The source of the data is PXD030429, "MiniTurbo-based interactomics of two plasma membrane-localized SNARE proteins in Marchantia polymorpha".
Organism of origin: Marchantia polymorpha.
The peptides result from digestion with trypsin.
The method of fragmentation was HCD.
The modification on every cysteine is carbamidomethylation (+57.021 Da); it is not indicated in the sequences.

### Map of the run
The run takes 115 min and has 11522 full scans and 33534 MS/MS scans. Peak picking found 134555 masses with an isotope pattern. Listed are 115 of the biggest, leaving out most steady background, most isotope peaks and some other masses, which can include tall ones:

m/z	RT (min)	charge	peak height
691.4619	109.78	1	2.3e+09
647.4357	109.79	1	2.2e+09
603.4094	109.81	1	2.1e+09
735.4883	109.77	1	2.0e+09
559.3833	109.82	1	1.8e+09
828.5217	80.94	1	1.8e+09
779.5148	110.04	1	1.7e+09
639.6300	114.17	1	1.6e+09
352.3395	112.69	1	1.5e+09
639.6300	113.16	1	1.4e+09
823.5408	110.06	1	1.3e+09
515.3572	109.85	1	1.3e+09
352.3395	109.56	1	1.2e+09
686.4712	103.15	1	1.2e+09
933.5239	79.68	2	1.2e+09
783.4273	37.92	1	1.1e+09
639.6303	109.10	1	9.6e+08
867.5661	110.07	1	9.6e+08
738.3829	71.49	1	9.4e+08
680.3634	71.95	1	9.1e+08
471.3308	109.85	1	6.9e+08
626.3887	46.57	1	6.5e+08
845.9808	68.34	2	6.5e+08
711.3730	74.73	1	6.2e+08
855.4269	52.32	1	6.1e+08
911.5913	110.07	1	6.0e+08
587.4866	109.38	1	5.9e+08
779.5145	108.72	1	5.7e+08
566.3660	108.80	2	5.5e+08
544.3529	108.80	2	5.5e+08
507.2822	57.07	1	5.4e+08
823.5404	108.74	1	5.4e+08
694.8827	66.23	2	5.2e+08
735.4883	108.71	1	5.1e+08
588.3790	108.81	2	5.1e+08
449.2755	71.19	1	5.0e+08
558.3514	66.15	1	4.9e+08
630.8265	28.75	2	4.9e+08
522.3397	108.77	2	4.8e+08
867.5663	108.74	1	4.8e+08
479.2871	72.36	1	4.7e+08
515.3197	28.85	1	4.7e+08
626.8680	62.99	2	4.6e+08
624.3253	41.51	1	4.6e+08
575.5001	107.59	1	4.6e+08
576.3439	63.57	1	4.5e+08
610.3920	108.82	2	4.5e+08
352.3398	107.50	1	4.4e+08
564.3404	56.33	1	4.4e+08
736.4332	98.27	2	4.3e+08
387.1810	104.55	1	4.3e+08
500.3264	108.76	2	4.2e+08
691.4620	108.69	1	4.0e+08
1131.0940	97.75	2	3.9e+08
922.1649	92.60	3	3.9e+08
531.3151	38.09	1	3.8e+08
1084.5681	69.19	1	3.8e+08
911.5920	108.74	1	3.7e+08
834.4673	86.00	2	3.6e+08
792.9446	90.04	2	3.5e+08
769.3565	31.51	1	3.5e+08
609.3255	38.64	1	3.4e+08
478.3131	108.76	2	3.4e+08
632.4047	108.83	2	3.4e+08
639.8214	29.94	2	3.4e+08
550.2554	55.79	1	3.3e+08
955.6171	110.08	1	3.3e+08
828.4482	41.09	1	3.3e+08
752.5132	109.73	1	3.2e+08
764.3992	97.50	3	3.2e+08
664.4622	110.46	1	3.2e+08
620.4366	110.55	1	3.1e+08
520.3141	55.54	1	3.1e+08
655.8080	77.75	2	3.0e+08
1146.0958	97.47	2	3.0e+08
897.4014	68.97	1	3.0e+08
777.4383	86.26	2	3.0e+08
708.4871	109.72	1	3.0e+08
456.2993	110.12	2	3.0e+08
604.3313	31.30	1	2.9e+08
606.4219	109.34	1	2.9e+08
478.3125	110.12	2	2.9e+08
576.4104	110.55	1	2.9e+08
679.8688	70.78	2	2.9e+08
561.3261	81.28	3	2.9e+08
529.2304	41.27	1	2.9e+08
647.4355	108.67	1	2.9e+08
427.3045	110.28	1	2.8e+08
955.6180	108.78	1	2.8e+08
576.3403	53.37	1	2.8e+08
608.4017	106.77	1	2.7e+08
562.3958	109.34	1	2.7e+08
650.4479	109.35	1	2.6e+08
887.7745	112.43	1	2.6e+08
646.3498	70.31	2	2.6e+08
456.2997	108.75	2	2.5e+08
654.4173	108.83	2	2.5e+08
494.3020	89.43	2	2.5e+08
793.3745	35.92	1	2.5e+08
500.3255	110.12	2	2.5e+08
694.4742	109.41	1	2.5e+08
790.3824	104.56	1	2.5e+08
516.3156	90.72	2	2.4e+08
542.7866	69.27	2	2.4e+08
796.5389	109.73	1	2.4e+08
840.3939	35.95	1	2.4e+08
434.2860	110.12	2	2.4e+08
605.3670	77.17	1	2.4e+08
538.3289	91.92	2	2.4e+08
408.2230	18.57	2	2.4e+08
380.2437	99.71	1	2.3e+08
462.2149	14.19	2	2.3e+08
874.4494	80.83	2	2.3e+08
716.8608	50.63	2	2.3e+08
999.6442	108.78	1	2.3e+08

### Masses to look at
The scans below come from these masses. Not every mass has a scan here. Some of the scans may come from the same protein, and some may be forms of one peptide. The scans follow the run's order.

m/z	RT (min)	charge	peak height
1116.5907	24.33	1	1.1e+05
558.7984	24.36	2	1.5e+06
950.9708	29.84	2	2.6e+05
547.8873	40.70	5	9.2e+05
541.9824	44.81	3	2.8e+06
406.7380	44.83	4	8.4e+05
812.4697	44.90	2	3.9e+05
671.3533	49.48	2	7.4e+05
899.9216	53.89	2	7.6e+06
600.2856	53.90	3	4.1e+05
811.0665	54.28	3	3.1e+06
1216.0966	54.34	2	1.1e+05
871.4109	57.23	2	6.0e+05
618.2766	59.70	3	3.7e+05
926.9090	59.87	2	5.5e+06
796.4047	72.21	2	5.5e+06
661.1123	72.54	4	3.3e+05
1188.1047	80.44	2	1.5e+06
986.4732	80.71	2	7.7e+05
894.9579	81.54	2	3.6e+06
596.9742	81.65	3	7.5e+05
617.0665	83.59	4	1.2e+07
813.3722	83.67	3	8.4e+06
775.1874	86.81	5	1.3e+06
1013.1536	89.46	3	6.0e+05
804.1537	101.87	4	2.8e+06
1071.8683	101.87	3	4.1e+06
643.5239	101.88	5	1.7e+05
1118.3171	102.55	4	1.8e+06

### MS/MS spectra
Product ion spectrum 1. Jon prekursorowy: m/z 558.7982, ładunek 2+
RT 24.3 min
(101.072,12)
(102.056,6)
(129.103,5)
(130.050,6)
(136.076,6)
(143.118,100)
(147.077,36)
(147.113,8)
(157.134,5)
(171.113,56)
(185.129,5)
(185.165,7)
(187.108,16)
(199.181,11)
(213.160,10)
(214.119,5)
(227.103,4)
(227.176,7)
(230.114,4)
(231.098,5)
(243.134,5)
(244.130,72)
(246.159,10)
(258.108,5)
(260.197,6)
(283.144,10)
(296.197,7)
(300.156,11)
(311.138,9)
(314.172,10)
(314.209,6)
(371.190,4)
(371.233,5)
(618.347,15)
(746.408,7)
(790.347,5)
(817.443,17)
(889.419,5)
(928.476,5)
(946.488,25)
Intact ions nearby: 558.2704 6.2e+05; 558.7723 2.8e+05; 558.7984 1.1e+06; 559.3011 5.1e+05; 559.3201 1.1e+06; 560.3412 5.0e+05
Identified fragments: 147.113 (y1 +K); 260.197 (y2 +L); 618.347 (y5 +TQE); 746.408 (y6 +Q); 817.443 (y7 +A); 946.488 (y8 +E); 171.113 (b2 +AV); 300.156 (b3 +E); 371.190 (b4 +A); 129.103 (y1-H2O); 371.233 (y3-H2O); 928.476 (y8-H2O); 143.118 (a2); 230.114 (internal-QT); 243.134 (internal-EL); 258.108 (internal-QE); 101.072 (Q immonium); 102.056 (E immonium)
Call: AVEAQTQELK [0.99]
From: Peroxisomal membrane protein PEX14 (Mp_7g18230, A0AAF6C111)

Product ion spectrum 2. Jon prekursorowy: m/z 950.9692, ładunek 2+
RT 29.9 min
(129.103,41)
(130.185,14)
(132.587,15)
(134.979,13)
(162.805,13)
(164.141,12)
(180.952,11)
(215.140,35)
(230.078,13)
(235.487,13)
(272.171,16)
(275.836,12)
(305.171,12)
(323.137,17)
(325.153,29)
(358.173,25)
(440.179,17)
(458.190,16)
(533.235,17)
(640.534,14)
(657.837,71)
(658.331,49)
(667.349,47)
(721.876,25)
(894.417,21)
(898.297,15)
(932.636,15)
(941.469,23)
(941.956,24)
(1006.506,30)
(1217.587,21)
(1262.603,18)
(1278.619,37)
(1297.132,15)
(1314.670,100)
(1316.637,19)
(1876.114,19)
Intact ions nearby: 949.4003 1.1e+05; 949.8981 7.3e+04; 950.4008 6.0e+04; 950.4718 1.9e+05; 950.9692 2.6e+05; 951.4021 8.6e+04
Identified fragments: 272.171 (y2 +PR); 667.349 (y6); 1006.506 (y9 +PNQ); 1217.587 (y11 +PN); 1314.670 (y12 +P); 657.837 (y12 2+); 721.876 (y13 2+ +K); 458.190 (b4); 894.417 (b8); 325.153 (b3-H2O); 440.179 (b4-H2O); 941.469 (precursor-H2O 2+); 941.956 (precursor-NH3 2+); 230.078 (internal-ND); 358.173 (internal-NDK)
Call: EVNDKPPNPNQPPSNPR as its M+1 isotope [0.90]
From: Peroxisomal membrane protein PEX14 (Mp_7g18230, A0AAF6C111)

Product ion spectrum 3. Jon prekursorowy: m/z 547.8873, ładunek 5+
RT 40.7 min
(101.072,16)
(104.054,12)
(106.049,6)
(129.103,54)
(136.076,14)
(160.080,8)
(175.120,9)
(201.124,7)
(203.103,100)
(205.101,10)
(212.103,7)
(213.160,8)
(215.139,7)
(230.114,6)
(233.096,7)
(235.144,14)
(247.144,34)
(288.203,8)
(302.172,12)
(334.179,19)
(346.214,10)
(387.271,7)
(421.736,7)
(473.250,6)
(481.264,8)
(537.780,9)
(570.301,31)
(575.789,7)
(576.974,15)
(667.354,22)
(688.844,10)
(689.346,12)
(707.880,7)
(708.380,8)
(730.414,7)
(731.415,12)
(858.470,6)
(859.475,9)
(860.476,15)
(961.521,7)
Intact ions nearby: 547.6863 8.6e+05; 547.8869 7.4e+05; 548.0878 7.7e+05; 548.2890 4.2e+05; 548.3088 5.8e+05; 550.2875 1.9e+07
Identified fragments: 175.120 (y1 +R); 473.250 (y4 +SNP); 570.301 (y5 +P); 667.354 (y6 +P); 334.179 (y6 2+); 576.974 (b16 3+); 101.072 (Q immonium)
Call: GEKPPGIREVNDKPPNPNQPPSNPR as its M+1 isotope [0.60]; alternatively something else [0.40]
From: Peroxisomal membrane protein PEX14 (Mp_7g18230, A0AAF6C111), if the peptide is right

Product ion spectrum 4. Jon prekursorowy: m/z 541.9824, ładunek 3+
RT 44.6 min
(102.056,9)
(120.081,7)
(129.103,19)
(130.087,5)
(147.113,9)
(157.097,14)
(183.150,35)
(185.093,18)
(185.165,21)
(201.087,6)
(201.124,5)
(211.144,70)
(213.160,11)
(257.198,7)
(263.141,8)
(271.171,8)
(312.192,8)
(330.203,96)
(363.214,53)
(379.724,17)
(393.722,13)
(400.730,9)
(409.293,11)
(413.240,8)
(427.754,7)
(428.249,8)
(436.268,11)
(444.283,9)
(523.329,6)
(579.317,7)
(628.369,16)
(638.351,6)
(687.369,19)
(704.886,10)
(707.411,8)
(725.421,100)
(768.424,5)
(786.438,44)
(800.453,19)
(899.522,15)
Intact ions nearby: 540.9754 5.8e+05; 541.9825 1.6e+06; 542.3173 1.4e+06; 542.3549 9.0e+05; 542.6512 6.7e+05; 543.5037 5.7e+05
Identified fragments: 147.113 (y1 +K); 444.283 (y4 +PTV); 271.171 (y5 2+ +P); 628.369 (y6 +S); 725.421 (y7 +P); 363.214 (y7 2+); 257.198 (b2 +KK); 129.103 (b2 2+); 687.369 (b6); 786.438 (b7 +V); 393.722 (b7 2+); 899.522 (b8 +L); 130.087 (y1-NH3); 330.203 (y3-NH3); 523.329 (y5-H2O); 707.411 (y7-H2O); 768.424 (b7-H2O); 157.097 (internal-PS-CO); 183.150 (internal-LP-CO); 185.093 (internal-PS); 185.165 (internal-VL-CO); 201.087 (internal-EA); 201.124 (internal-TV); 211.144 (internal-LP); 213.160 (internal-VL); 413.240 (internal-AEVL); 579.317 (internal-PSPPTV); 102.056 (E immonium)
Call: KKTEAEVLPSPPTVK [0.99]
From: Peroxisomal membrane protein PEX14 (Mp_7g18230, A0AAF6C111)

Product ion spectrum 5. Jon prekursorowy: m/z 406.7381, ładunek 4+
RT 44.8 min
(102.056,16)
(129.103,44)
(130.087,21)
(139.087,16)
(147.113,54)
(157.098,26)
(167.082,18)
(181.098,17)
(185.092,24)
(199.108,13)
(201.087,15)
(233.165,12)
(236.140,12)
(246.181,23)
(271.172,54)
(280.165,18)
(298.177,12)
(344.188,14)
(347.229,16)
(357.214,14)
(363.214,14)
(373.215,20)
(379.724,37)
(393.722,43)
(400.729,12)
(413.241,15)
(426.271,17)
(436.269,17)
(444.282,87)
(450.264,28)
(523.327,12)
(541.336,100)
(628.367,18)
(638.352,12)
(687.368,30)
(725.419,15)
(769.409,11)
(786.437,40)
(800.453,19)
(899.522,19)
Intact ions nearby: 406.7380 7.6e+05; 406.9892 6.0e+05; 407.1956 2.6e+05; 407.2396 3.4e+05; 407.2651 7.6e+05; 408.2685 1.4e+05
Same neutral mass as scan 4, at another charge and at about the same time. The peaks in common include that scan's b7 2+, b8, y1, y4, y5 2+, y6, y7 and y7 2+.
Identified fragments: 147.113 (y1 +K); 246.181 (y2 +V); 347.229 (y3 +T); 444.282 (y4 +P); 541.336 (y5 +P); 271.172 (y5 2+); 628.367 (y6 +S); 725.419 (y7 +P); 363.214 (y7 2+); 129.103 (b2 2+ +KK); 687.368 (b6); 344.188 (b6 2+); 786.437 (b7 +V); 393.722 (b7 2+); 899.522 (b8 +L); 450.264 (b8 2+); 130.087 (y1-NH3); 426.271 (y4-H2O); 523.327 (y5-H2O); 769.409 (b7-NH3); 157.098 (internal-PS-CO); 167.082 (internal-PS-H2O); 181.098 (internal-PT-H2O); 185.092 (internal-PS); 199.108 (internal-PT); 201.087 (internal-EA); 280.165 (internal-LPS-H2O); 298.177 (internal-LPS); 413.241 (internal-AEVL); 102.056 (E immonium)
Call: KKTEAEVLPSPPTVK [0.99]
From: Peroxisomal membrane protein PEX14 (Mp_7g18230, A0AAF6C111)

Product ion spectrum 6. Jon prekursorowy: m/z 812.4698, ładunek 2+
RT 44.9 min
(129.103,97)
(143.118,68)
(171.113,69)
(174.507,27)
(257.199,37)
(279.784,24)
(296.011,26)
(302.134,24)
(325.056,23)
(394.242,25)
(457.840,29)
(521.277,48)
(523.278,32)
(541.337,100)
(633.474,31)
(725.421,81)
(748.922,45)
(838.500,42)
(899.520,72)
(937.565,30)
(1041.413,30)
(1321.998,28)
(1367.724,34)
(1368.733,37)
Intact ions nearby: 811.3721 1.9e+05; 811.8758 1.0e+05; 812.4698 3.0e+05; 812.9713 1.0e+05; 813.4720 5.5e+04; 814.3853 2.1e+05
Same neutral mass as scan 4, in a different charge state and at about the same time. Recurring here: scan 4's b2, b8 and y7.
Identified fragments: 541.337 (y5); 725.421 (y7 +PS); 838.500 (y8 +L); 937.565 (y9 +V); 1367.724 (y13); 257.199 (b2 +KK); 899.520 (b8); 129.103 (y1-H2O); 302.134 (internal-TEA); 1368.733 (y13 isotope)
Call: KKTEAEVLPSPPTVK [0.90]
From: Peroxisomal membrane protein PEX14 (Mp_7g18230, A0AAF6C111)

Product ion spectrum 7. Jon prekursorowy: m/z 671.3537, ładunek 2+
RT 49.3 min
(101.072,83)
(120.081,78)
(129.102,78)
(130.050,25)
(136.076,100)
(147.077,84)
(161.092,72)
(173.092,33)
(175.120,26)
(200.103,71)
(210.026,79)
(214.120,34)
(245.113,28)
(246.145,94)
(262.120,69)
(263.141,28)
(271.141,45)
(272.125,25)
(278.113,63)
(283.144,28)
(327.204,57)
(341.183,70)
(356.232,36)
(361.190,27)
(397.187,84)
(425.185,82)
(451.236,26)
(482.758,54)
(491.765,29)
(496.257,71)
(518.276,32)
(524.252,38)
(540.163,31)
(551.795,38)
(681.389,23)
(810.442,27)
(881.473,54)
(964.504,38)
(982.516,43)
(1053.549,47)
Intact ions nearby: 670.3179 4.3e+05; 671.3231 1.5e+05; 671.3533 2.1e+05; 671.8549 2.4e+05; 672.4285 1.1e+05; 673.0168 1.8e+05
Identified fragments: 161.092 (y2 +AA); 356.232 (b3 +KLN); 681.389 (b6 +PVE); 810.442 (b7 +E); 881.473 (b8 +A); 982.516 (b9 +T); 491.765 (b9 2+); 1053.549 (b10 +A); 271.141 (y3-H2O); 272.125 (y3-NH3); 964.504 (b9-H2O); 482.758 (b9-H2O 2+); 518.276 (b10-H2O 2+); 101.072 (Q immonium)
Call: KLNPVEEATAQAA [0.99]
From: Peroxisomal membrane protein PEX14 (Mp_7g18230, A0AAF6C111)

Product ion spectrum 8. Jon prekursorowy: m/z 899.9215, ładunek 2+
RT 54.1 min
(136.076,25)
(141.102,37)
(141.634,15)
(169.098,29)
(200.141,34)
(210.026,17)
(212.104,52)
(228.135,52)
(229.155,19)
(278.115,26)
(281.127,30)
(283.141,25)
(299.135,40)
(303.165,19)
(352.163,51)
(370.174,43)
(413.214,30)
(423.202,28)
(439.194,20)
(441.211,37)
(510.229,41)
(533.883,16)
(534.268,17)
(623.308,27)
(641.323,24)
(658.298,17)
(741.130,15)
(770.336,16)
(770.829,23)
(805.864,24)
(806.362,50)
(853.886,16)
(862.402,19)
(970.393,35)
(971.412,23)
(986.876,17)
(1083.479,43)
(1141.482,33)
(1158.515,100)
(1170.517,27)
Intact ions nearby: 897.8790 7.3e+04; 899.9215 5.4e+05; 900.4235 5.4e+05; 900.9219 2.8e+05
Identified fragments: 303.165 (y3 +NLG); 1158.515 (y11); 169.098 (b2 +AP); 283.141 (b3 +N); 370.174 (b4 +S); 441.211 (b5 +A); 641.323 (b7 +SI); 805.864 (b16 2+); 862.402 (b17 2+ +L); 1141.482 (y11-NH3); 352.163 (b4-H2O); 423.202 (b5-H2O); 510.229 (b6-H2O); 623.308 (b7-H2O); 658.298 (b14-H2O 2+); 853.886 (b17-NH3 2+); 141.102 (a2); 413.214 (a5); 200.141 (internal-NL-CO); 212.104 (internal-PN); 228.135 (internal-NL); 278.115 (internal-YN); 281.127 (internal-PNS-H2O); 299.135 (internal-PNS); 136.076 (Y immonium)
Call: APNSASIPEHANGSYNLG [0.90]
From: Peroxisomal membrane protein PEX14 (Mp_7g18230, A0AAF6C111)

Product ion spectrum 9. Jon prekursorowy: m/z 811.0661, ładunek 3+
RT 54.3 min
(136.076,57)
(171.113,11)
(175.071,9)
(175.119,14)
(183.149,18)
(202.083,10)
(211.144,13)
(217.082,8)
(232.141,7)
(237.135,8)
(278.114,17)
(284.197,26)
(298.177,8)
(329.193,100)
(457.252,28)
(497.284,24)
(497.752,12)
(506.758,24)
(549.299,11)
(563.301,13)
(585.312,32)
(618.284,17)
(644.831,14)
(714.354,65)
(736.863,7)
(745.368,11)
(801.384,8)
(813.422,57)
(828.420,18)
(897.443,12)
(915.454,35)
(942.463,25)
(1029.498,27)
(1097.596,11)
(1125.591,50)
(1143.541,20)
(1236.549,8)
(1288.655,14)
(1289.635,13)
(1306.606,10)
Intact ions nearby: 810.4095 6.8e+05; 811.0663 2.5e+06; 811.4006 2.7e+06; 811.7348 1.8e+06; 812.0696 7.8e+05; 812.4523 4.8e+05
Identified fragments: 175.119 (y1 +R); 232.141 (y2 +G); 329.193 (y3 +P); 457.252 (y4 +Q); 585.312 (y5 +Q); 714.354 (y6 +E); 813.422 (y7 +V); 942.463 (y8 +E); 1029.498 (y9 +S); 1143.541 (y10 +N); 1306.606 (y11 +Y); 175.071 (b2 +SS); 618.284 (b6); 828.420 (b8 +PI); 915.454 (b9 +S); 506.758 (b10 2+ +P); 1125.591 (b11 +I); 563.301 (b11 2+); 1288.655 (b12 +Y); 644.831 (b12 2+); 745.368 (b14 2+ +NS); 897.443 (b9-H2O); 497.752 (b10-H2O 2+); 801.384 (b15-NH3 2+); 1097.596 (a11); 183.149 (internal-PI-CO); 202.083 (internal-NS); 211.144 (internal-PI); 217.082 (internal-SE); 278.114 (internal-YN); 298.177 (internal-PIS); 136.076 (Y immonium)
Call: SSSEARPISPIYNSEVEQQPGR [0.99]
From: Peroxisomal membrane protein PEX14 (Mp_7g18230, A0AAF6C111)

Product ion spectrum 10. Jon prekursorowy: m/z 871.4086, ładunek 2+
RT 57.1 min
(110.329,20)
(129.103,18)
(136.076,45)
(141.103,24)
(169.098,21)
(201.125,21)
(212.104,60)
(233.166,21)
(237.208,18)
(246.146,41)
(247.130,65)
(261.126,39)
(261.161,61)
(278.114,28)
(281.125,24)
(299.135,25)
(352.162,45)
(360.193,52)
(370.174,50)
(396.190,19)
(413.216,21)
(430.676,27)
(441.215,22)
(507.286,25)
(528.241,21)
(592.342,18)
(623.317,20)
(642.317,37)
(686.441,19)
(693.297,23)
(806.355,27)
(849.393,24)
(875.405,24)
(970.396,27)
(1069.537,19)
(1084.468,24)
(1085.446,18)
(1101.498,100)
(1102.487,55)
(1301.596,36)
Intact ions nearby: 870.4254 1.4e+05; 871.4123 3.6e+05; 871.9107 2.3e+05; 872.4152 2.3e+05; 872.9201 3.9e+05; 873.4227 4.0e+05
Compared with scan 8, the neutral mass is about 57.03 Da lighter. Recurring here: that scan's b2, b4 and b5. Moved by the same mass: scan 8's y3 to 246.146 (y2 here), y11 to 1101.498 (y10 here).
Identified fragments: 246.146 (y2 +NL); 875.405 (y8); 1101.498 (y10 +PE); 169.098 (b2 +AP); 370.174 (b4 +NS); 441.215 (b5 +A); 528.241 (b6 +S); 1084.468 (y10-NH3); 352.162 (b4-H2O); 623.317 (b7-H2O); 141.103 (a2); 413.216 (a5); 281.125 (internal-PNS-H2O); 299.135 (internal-PNS); 136.076 (Y immonium)
Call: APNSASIPEHANGSYNL [0.90]
From: Peroxisomal membrane protein PEX14 (Mp_7g18230, A0AAF6C111)

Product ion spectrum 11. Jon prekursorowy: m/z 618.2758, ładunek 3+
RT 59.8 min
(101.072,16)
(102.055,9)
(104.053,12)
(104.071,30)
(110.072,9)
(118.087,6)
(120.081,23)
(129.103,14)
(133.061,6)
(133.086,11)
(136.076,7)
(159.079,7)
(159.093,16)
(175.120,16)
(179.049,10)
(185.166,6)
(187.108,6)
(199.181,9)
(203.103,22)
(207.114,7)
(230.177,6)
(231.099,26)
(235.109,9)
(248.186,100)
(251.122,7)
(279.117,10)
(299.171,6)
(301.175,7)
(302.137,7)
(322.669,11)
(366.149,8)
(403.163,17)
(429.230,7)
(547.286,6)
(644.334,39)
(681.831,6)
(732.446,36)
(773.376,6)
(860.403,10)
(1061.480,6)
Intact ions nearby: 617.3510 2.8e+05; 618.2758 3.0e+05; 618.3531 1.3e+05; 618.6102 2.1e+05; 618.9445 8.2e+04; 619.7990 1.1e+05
Identified fragments: 175.120 (y1 +R); 547.286 (y3 +WW); 644.334 (y4 +P); 322.669 (y4 2+); 773.376 (y5 +E); 860.403 (y6 +S); 1061.480 (y9 +GGS); 231.099 (b2 +TE); 302.137 (b3 +A); 203.103 (a2); 102.055 (E immonium); 159.093 (W immonium)
Call: TEAASSSGTGGSSEPWWR [0.90]
From: Peroxisomal membrane protein PEX14 (Mp_7g18230, A0AAF6C111)

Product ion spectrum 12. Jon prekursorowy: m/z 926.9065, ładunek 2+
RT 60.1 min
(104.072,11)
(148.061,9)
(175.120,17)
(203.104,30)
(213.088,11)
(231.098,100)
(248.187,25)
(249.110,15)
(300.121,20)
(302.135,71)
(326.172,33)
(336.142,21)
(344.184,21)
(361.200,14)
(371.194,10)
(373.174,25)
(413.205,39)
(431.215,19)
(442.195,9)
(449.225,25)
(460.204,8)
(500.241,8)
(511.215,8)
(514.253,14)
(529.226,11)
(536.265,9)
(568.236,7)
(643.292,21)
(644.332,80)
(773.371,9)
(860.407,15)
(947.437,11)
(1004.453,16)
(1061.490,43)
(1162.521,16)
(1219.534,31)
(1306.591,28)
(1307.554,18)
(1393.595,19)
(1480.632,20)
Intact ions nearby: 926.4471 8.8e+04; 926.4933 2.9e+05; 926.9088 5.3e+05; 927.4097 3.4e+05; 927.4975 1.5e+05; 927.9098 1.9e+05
The same neutral mass as scan 11, at another charge and at about the same time. Shared peaks include scan 11's b2, b3, y1, y4, y5, y6 and y9.
Identified fragments: 175.120 (y1 +R); 361.200 (y2 +W); 644.332 (y4 +PW); 773.371 (y5 +E); 860.407 (y6 +S); 947.437 (y7 +S); 1004.453 (y8 +G); 1061.490 (y9 +G); 1162.521 (y10 +T); 1219.534 (y11 +G); 1306.591 (y12 +S); 1393.595 (y13 +S); 1480.632 (y14 +S); 231.098 (b2 +TE); 302.135 (b3 +A); 373.174 (b4 +A); 460.204 (b5 +S); 213.088 (b2-H2O); 442.195 (b5-H2O); 529.226 (b6-H2O); 203.104 (a2)
Call: TEAASSSGTGGSSEPWWR [0.99]
From: Peroxisomal membrane protein PEX14 (Mp_7g18230, A0AAF6C111)

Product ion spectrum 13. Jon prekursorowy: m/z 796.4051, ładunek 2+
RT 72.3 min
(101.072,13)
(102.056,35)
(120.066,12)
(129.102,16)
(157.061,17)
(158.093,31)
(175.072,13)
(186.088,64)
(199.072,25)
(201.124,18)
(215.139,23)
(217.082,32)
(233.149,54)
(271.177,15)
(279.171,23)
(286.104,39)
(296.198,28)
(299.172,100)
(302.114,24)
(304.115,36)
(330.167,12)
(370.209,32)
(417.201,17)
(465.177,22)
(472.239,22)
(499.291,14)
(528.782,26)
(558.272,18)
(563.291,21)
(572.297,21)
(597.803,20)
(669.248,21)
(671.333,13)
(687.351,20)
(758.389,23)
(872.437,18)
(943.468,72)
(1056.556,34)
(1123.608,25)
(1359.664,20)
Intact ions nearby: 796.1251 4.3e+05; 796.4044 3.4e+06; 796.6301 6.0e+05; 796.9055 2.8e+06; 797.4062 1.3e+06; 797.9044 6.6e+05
Identified fragments: 120.066 (y1 +T); 233.149 (y2 +I); 186.088 (b2 +NA); 299.172 (b3 +L); 370.209 (b4 +A); 558.272 (b6 +GM); 872.437 (b9 +KDA); 943.468 (b10 +A); 472.239 (b10 2+); 1056.556 (b11 +L); 528.782 (b11 2+); 572.297 (b12 2+ +S); 1359.664 (b14 +SE); 102.056 (y1-H2O); 215.139 (y2-H2O); 563.291 (b12-H2O 2+); 671.333 (b14-H2O 2+); 158.093 (a2); 271.177 (a3); 157.061 (internal-SS-H2O); 175.072 (internal-SS); 199.072 (internal-SE-H2O); 201.124 (internal-LS); 217.082 (internal-SE); 286.104 (internal-SSE-H2O); 304.115 (internal-SSE); 330.167 (internal-SEI); 417.201 (internal-LSSE)
Call: NALAGMKDAALSSEIT [0.99]
From: Peroxisomal membrane protein PEX14 (Mp_7g18230, A0AAF6C111)

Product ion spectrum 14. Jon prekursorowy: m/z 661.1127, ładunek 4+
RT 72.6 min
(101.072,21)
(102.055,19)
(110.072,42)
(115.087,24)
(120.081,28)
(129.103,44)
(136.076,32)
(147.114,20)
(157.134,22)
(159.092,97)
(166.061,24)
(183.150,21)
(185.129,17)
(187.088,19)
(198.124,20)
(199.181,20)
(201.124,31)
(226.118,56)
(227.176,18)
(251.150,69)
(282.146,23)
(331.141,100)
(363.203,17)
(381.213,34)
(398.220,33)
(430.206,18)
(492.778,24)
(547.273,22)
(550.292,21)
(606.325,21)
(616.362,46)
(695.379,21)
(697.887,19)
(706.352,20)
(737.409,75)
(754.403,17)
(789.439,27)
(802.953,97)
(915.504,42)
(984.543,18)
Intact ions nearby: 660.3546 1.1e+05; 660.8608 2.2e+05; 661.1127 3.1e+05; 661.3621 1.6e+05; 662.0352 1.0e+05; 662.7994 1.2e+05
Identified fragments: 147.114 (y1 +K); 616.362 (y11 2+); 697.887 (y12 2+ +Y); 802.953 (y14 2+ +PI); 915.504 (y16 2+ +PQ); 737.409 (y20 3+); 331.141 (b3 +SGW); 430.206 (b4 +V); 129.103 (y1-H2O); 157.134 (internal-AI-CO); 185.129 (internal-AI); 198.124 (internal-PQ-CO); 226.118 (internal-PQ); 282.146 (internal-PPS); 381.213 (internal-VPPS); 606.325 (internal-PPSVPQ); 101.072 (Q immonium); 102.055 (E immonium); 110.072 (H immonium); 136.076 (Y immonium); 159.092 (W immonium)
Call: SGWVPPSVPQPIYPGAHEAIRRPK as its M+2 isotope [0.90]
From: Peroxisomal membrane protein PEX14 (Mp_7g18230, A0AAF6C111)

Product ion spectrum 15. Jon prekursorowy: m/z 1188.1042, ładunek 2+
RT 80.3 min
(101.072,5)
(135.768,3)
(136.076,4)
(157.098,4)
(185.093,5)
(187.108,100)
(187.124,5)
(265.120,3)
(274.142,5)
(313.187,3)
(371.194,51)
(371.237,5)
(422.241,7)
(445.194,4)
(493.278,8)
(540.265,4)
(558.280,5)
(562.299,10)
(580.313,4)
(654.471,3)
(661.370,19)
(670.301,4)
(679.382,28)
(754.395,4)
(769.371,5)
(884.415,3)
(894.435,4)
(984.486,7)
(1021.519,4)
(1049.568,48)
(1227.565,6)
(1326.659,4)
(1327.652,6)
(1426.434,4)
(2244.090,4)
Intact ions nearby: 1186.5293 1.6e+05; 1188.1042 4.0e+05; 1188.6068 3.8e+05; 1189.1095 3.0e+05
Identified fragments: 187.108 (y2 +PA); 274.142 (y3 +S); 371.194 (y4 +P); 1049.568 (y11); 558.280 (b5); 754.395 (b7 +PV); 984.486 (b9 +TE); 1227.565 (b11 +NE); 1326.659 (b12 +V); 2244.090 (y22-H2O); 540.265 (b5-H2O); 157.098 (internal-PS-CO); 185.093 (internal-PS); 422.241 (internal-PPVQ); 445.194 (internal-TEVD); 493.278 (internal-PPVQA); 580.313 (internal-PPVQAS); 101.072 (Q immonium); 1327.652 (b12 isotope)
Call: ITEVDPVTENEVPPVQASVPSPA [0.90]
From: Peroxisomal membrane protein PEX14 (Mp_7g18230, A0AAF6C111)

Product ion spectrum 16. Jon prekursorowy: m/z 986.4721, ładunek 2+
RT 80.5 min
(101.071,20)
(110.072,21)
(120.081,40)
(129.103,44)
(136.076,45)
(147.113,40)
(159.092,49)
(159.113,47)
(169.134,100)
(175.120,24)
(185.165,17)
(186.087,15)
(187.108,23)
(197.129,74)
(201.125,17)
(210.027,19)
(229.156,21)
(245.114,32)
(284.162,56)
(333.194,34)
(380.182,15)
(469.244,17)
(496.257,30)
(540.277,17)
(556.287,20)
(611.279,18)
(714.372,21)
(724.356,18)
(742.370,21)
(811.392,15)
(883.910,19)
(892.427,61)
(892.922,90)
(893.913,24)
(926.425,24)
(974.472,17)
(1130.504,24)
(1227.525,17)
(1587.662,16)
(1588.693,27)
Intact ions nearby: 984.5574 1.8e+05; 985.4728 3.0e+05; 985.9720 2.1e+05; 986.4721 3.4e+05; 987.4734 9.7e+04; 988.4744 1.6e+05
Identified fragments: 147.113 (y1 +K); 333.194 (y2 +W); 496.257 (y3 +Y); 611.279 (y4 +D); 724.356 (y5 +L); 811.392 (y6 +S); 926.425 (y7 +D); 1130.504 (y9 +GF); 892.427 (y16 2+); 187.108 (b2 +SV); 284.162 (b3 +P); 129.103 (y1-H2O); 1227.525 (y10-NH3); 883.910 (y16-NH3 2+); 159.113 (a2); 169.134 (internal-VP-CO); 186.087 (internal-GQ); 197.129 (internal-VP); 201.125 (internal-SL); 469.244 (internal-PVSGQ); 540.277 (internal-PVSGQA); 101.071 (Q immonium); 120.081 (F immonium); 136.076 (Y immonium); 159.092 (W immonium); 892.922 (y16 2+ isotope)
Call: SVPVSGQANGFDSLDYWK as its M+2 isotope [0.80]; alternatively SVPVSGQAN(+0.98)GFDSLDYWK as its M+1 isotope [0.15]
Either deamidation, or the instrument picked a heavier isotope.
From: Peroxisomal membrane protein PEX14 (Mp_7g18230, A0AAF6C111)

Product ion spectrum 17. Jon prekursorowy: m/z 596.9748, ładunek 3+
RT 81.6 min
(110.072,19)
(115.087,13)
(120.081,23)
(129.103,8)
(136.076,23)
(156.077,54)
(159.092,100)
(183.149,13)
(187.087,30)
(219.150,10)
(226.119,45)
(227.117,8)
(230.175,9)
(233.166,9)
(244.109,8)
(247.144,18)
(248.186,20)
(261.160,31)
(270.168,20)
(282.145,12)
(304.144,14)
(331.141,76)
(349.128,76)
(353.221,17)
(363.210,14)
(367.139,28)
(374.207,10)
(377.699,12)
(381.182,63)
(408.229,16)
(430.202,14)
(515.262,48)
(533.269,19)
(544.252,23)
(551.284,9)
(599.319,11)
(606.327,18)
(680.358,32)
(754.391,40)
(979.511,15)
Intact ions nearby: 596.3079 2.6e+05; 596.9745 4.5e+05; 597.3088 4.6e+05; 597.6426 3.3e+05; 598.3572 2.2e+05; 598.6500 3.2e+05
Identified fragments: 156.077 (y1 +H); 227.117 (y2 +A); 544.252 (y5 +YPG); 754.391 (y7 +PI); 377.699 (y7 2+); 680.358 (y13 2+); 331.141 (b3 +SGW); 226.119 (internal-PQ); 244.109 (internal-GW); 282.145 (internal-PPS); 374.207 (internal-PIY); 599.319 (internal-PQPIY); 606.327 (internal-PPSVPQ); 110.072 (H immonium); 136.076 (Y immonium); 159.092 (W immonium)
Call: SGWVPPSVPQPIYPGAH [0.99]
From: Peroxisomal membrane protein PEX14 (Mp_7g18230, A0AAF6C111)

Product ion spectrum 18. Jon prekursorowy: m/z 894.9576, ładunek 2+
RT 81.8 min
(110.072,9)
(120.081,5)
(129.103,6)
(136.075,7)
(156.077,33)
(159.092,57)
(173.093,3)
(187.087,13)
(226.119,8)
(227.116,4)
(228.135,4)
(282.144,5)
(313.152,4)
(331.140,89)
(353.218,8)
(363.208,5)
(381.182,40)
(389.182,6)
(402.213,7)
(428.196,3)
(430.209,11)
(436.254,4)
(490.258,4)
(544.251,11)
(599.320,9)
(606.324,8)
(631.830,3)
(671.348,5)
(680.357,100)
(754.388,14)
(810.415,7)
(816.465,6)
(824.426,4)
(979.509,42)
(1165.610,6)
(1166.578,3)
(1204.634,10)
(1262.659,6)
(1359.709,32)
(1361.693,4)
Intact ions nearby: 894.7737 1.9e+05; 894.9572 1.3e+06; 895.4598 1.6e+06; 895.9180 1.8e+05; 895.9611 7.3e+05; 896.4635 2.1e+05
The same neutral mass as scan 17, at another charge and at about the same time. The peaks in common include scan 17's b3, y1, y2, y5, y7 and y13 2+.
Identified fragments: 156.077 (y1 +H); 227.116 (y2 +A); 544.251 (y5 +YPG); 754.388 (y7 +PI); 979.509 (y9 +PQ); 490.258 (y9 2+); 1165.610 (y11 +SV); 1262.659 (y12 +P); 631.830 (y12 2+); 1359.709 (y13 +P); 680.357 (y13 2+); 331.140 (b3 +SGW); 430.209 (b4 +V); 810.415 (b8); 671.348 (y13-H2O 2+); 402.213 (a4); 226.119 (internal-PQ); 282.144 (internal-PPS); 389.182 (internal-YPGA); 436.254 (internal-PQPI); 599.320 (internal-PQPIY); 606.324 (internal-PPSVPQ); 110.072 (H immonium); 136.075 (Y immonium); 159.092 (W immonium)
Call: SGWVPPSVPQPIYPGAH [0.99]
From: Peroxisomal membrane protein PEX14 (Mp_7g18230, A0AAF6C111)

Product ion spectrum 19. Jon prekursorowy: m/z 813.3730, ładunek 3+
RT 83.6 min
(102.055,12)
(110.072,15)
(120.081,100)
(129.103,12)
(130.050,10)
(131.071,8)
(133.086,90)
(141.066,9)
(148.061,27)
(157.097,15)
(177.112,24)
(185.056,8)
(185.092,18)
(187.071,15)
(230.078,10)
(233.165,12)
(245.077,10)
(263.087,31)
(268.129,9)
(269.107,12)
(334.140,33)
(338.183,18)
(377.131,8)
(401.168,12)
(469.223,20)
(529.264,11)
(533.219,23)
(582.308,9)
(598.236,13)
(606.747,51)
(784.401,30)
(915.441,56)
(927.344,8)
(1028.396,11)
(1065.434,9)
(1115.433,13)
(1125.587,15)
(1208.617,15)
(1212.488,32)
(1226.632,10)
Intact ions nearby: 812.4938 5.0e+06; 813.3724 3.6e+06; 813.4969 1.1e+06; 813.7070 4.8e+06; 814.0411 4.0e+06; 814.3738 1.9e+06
Identified fragments: nothing assigned
Call: no reliable match

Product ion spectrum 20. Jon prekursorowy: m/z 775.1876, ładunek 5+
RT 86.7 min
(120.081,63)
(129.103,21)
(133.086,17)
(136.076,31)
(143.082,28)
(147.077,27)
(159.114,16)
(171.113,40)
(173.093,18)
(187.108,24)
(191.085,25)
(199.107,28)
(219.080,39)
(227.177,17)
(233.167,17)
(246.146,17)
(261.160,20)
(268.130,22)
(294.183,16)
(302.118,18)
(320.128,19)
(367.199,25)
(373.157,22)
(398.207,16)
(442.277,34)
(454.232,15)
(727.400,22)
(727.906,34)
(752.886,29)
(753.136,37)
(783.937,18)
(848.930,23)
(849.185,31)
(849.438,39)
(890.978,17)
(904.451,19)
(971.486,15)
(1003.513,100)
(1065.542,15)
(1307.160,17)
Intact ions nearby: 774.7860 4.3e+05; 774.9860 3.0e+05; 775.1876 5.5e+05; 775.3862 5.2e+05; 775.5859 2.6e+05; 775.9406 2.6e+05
Identified fragments: 442.277 (y4); 727.400 (y13 2+); 783.937 (y14 2+ +I); 1003.513 (y27 3+); 1065.542 (y29 3+ +SV); 219.080 (b2 +SM); 320.128 (b3 +T); 302.118 (b3-H2O); 373.157 (b4-H2O); 191.085 (a2); 398.207 (internal-PTQA); 136.076 (Y immonium); 727.906 (y13 2+ isotope)
Call: SMTASPTSVPTQAPHSQSYMDVIAMLERGEKPPGIR as its M+2 isotope [0.60]; alternatively something else [0.40]
From: Peroxisomal membrane protein PEX14 (Mp_7g18230, A0AAF6C111), if the peptide is right

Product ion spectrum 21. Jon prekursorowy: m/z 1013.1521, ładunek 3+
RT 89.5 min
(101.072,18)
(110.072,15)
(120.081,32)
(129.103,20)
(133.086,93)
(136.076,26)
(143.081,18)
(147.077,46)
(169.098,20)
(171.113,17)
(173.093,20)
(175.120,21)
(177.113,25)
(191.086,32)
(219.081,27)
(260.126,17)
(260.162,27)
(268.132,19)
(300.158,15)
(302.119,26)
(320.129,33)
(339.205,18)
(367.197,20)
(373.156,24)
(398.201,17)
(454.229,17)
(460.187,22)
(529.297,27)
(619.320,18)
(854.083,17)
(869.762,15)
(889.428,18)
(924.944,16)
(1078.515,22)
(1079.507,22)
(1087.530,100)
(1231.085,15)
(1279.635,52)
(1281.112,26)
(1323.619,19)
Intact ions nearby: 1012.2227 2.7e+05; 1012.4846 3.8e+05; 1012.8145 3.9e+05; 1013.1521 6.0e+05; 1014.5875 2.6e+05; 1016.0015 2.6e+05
Identified fragments: 175.120 (y1 +R); 619.320 (y5); 1087.530 (y19 2+); 1231.085 (y22 2+ +TSV); 1279.635 (y23 2+ +P); 219.081 (b2 +SM); 320.129 (b3 +T); 1078.515 (y19-H2O 2+); 302.119 (b3-H2O); 373.156 (b4-H2O); 460.187 (b5-H2O); 889.428 (b18-H2O 2+); 191.086 (a2); 169.098 (internal-AP); 173.093 (internal-TA); 260.126 (internal-TAS); 101.072 (Q immonium); 110.072 (H immonium); 136.076 (Y immonium)
Call: SMTASPTSVPTQAPHSQSYMDVIAMLER as its M+2 isotope [0.90]
From: Peroxisomal membrane protein PEX14 (Mp_7g18230, A0AAF6C111)

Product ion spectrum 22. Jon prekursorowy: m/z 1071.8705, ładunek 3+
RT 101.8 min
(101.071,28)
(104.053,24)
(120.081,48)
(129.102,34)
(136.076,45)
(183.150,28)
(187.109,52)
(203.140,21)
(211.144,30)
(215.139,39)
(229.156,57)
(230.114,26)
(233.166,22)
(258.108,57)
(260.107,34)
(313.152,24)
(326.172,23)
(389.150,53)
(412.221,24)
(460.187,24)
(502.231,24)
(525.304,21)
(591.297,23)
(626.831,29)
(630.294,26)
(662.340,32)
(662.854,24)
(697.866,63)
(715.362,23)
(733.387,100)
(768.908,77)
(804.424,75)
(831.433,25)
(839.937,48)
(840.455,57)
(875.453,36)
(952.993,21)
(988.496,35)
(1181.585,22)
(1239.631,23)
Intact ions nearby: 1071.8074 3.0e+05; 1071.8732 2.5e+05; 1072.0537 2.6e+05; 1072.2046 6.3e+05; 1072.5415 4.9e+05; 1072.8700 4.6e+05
Identified fragments: 203.140 (y2 +IA); 626.831 (b12 2+); 662.340 (b13 2+ +A); 697.866 (b14 2+ +A); 733.387 (b15 2+ +A); 768.908 (b16 2+ +A); 804.424 (b17 2+ +A); 839.937 (b18 2+ +A); 875.453 (b19 2+ +A); 831.433 (b18-NH3 2+); 952.993 (b21-NH3 2+); 988.496 (b22-NH3 2+); 1239.631 (b27-NH3 2+); 230.114 (internal-TQ); 258.108 (internal-QE); 260.107 (internal-QM); 326.172 (internal-PVE); 389.150 (internal-MQE); 460.187 (internal-AMQE); 502.231 (internal-MQEI); 101.071 (Q immonium); 104.053 (M immonium)
Call: KLNPVEEATAQAAAAAAAAATAATQMAGAMQEIA [0.90]
From: Peroxisomal membrane protein PEX14 (Mp_7g18230, A0AAF6C111)

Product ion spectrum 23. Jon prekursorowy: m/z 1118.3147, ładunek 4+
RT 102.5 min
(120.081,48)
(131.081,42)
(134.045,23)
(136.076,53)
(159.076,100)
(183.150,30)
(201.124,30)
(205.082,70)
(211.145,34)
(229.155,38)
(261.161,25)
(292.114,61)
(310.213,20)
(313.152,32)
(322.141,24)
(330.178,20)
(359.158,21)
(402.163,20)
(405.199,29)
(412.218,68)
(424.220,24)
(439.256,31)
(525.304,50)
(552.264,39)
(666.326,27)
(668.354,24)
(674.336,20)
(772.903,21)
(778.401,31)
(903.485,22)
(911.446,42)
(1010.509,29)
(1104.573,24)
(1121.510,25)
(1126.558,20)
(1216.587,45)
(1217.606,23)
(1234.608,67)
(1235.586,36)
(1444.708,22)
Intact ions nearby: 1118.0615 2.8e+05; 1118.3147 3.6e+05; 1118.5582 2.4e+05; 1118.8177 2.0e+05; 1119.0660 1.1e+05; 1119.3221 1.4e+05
Identified fragments: nothing assigned
Call: no reliable match

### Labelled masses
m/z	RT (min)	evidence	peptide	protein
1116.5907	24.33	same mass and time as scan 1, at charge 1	AVEAQTQELK	Peroxisomal membrane protein PEX14 (A0AAF6C111)
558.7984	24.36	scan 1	AVEAQTQELK	Peroxisomal membrane protein PEX14 (A0AAF6C111)
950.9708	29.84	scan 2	EVNDKPPNPNQPPSNPR as its M+1 isotope	Peroxisomal membrane protein PEX14 (A0AAF6C111)
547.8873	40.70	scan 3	GEKPPGIREVNDKPPNPNQPPSNPR as its M+1 isotope (uncertain)	Peroxisomal membrane protein PEX14 (A0AAF6C111), if the peptide is right
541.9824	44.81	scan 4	KKTEAEVLPSPPTVK	Peroxisomal membrane protein PEX14 (A0AAF6C111)
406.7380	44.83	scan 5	KKTEAEVLPSPPTVK	Peroxisomal membrane protein PEX14 (A0AAF6C111)
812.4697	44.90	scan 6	KKTEAEVLPSPPTVK	Peroxisomal membrane protein PEX14 (A0AAF6C111)
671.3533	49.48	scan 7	KLNPVEEATAQAA	Peroxisomal membrane protein PEX14 (A0AAF6C111)
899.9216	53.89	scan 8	APNSASIPEHANGSYNLG	Peroxisomal membrane protein PEX14 (A0AAF6C111)
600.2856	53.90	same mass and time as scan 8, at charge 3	APNSASIPEHANGSYNLG	Peroxisomal membrane protein PEX14 (A0AAF6C111)
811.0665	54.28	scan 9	SSSEARPISPIYNSEVEQQPGR	Peroxisomal membrane protein PEX14 (A0AAF6C111)
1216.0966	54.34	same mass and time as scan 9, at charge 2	SSSEARPISPIYNSEVEQQPGR	Peroxisomal membrane protein PEX14 (A0AAF6C111)
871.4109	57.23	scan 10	APNSASIPEHANGSYNL	Peroxisomal membrane protein PEX14 (A0AAF6C111)
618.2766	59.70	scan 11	TEAASSSGTGGSSEPWWR	Peroxisomal membrane protein PEX14 (A0AAF6C111)
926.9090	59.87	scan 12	TEAASSSGTGGSSEPWWR	Peroxisomal membrane protein PEX14 (A0AAF6C111)
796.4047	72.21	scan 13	NALAGMKDAALSSEIT	Peroxisomal membrane protein PEX14 (A0AAF6C111)
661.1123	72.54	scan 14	SGWVPPSVPQPIYPGAHEAIRRPK as its M+2 isotope	Peroxisomal membrane protein PEX14 (A0AAF6C111)
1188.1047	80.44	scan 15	ITEVDPVTENEVPPVQASVPSPA	Peroxisomal membrane protein PEX14 (A0AAF6C111)
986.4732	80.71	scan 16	SVPVSGQANGFDSLDYWK as its M+2 isotope (uncertain)	Peroxisomal membrane protein PEX14 (A0AAF6C111)
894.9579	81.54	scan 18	SGWVPPSVPQPIYPGAH	Peroxisomal membrane protein PEX14 (A0AAF6C111)
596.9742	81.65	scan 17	SGWVPPSVPQPIYPGAH	Peroxisomal membrane protein PEX14 (A0AAF6C111)
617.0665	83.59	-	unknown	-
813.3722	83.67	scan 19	unknown	-
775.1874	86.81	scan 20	SMTASPTSVPTQAPHSQSYMDVIAMLERGEKPPGIR as its M+2 isotope (uncertain)	Peroxisomal membrane protein PEX14 (A0AAF6C111), if the peptide is right
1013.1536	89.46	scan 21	SMTASPTSVPTQAPHSQSYMDVIAMLER as its M+2 isotope	Peroxisomal membrane protein PEX14 (A0AAF6C111)
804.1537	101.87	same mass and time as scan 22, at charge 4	KLNPVEEATAQAAAAAAAAATAATQMAGAMQEIA	Peroxisomal membrane protein PEX14 (A0AAF6C111)
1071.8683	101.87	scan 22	KLNPVEEATAQAAAAAAAAATAATQMAGAMQEIA	Peroxisomal membrane protein PEX14 (A0AAF6C111)
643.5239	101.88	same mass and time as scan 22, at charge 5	KLNPVEEATAQAAAAAAAAATAATQMAGAMQEIA	Peroxisomal membrane protein PEX14 (A0AAF6C111)
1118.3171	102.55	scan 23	unknown	-

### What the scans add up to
- Scans 1, 2, 4, 5, 6, 7, 8, 9, 10, 11, 12, 13, 14, 15, 16, 17, 18, 21 and 22: 15 peptides of Peroxisomal membrane protein PEX14 (Mp_7g18230, A0AAF6C111). These scans cover residues 194-227, 243-268, 273-290, 312-329, 334-361, 370-386, 397-418, 437-492 and 500-523 of its 610 residues. Scans 3 and 20 may belong here too.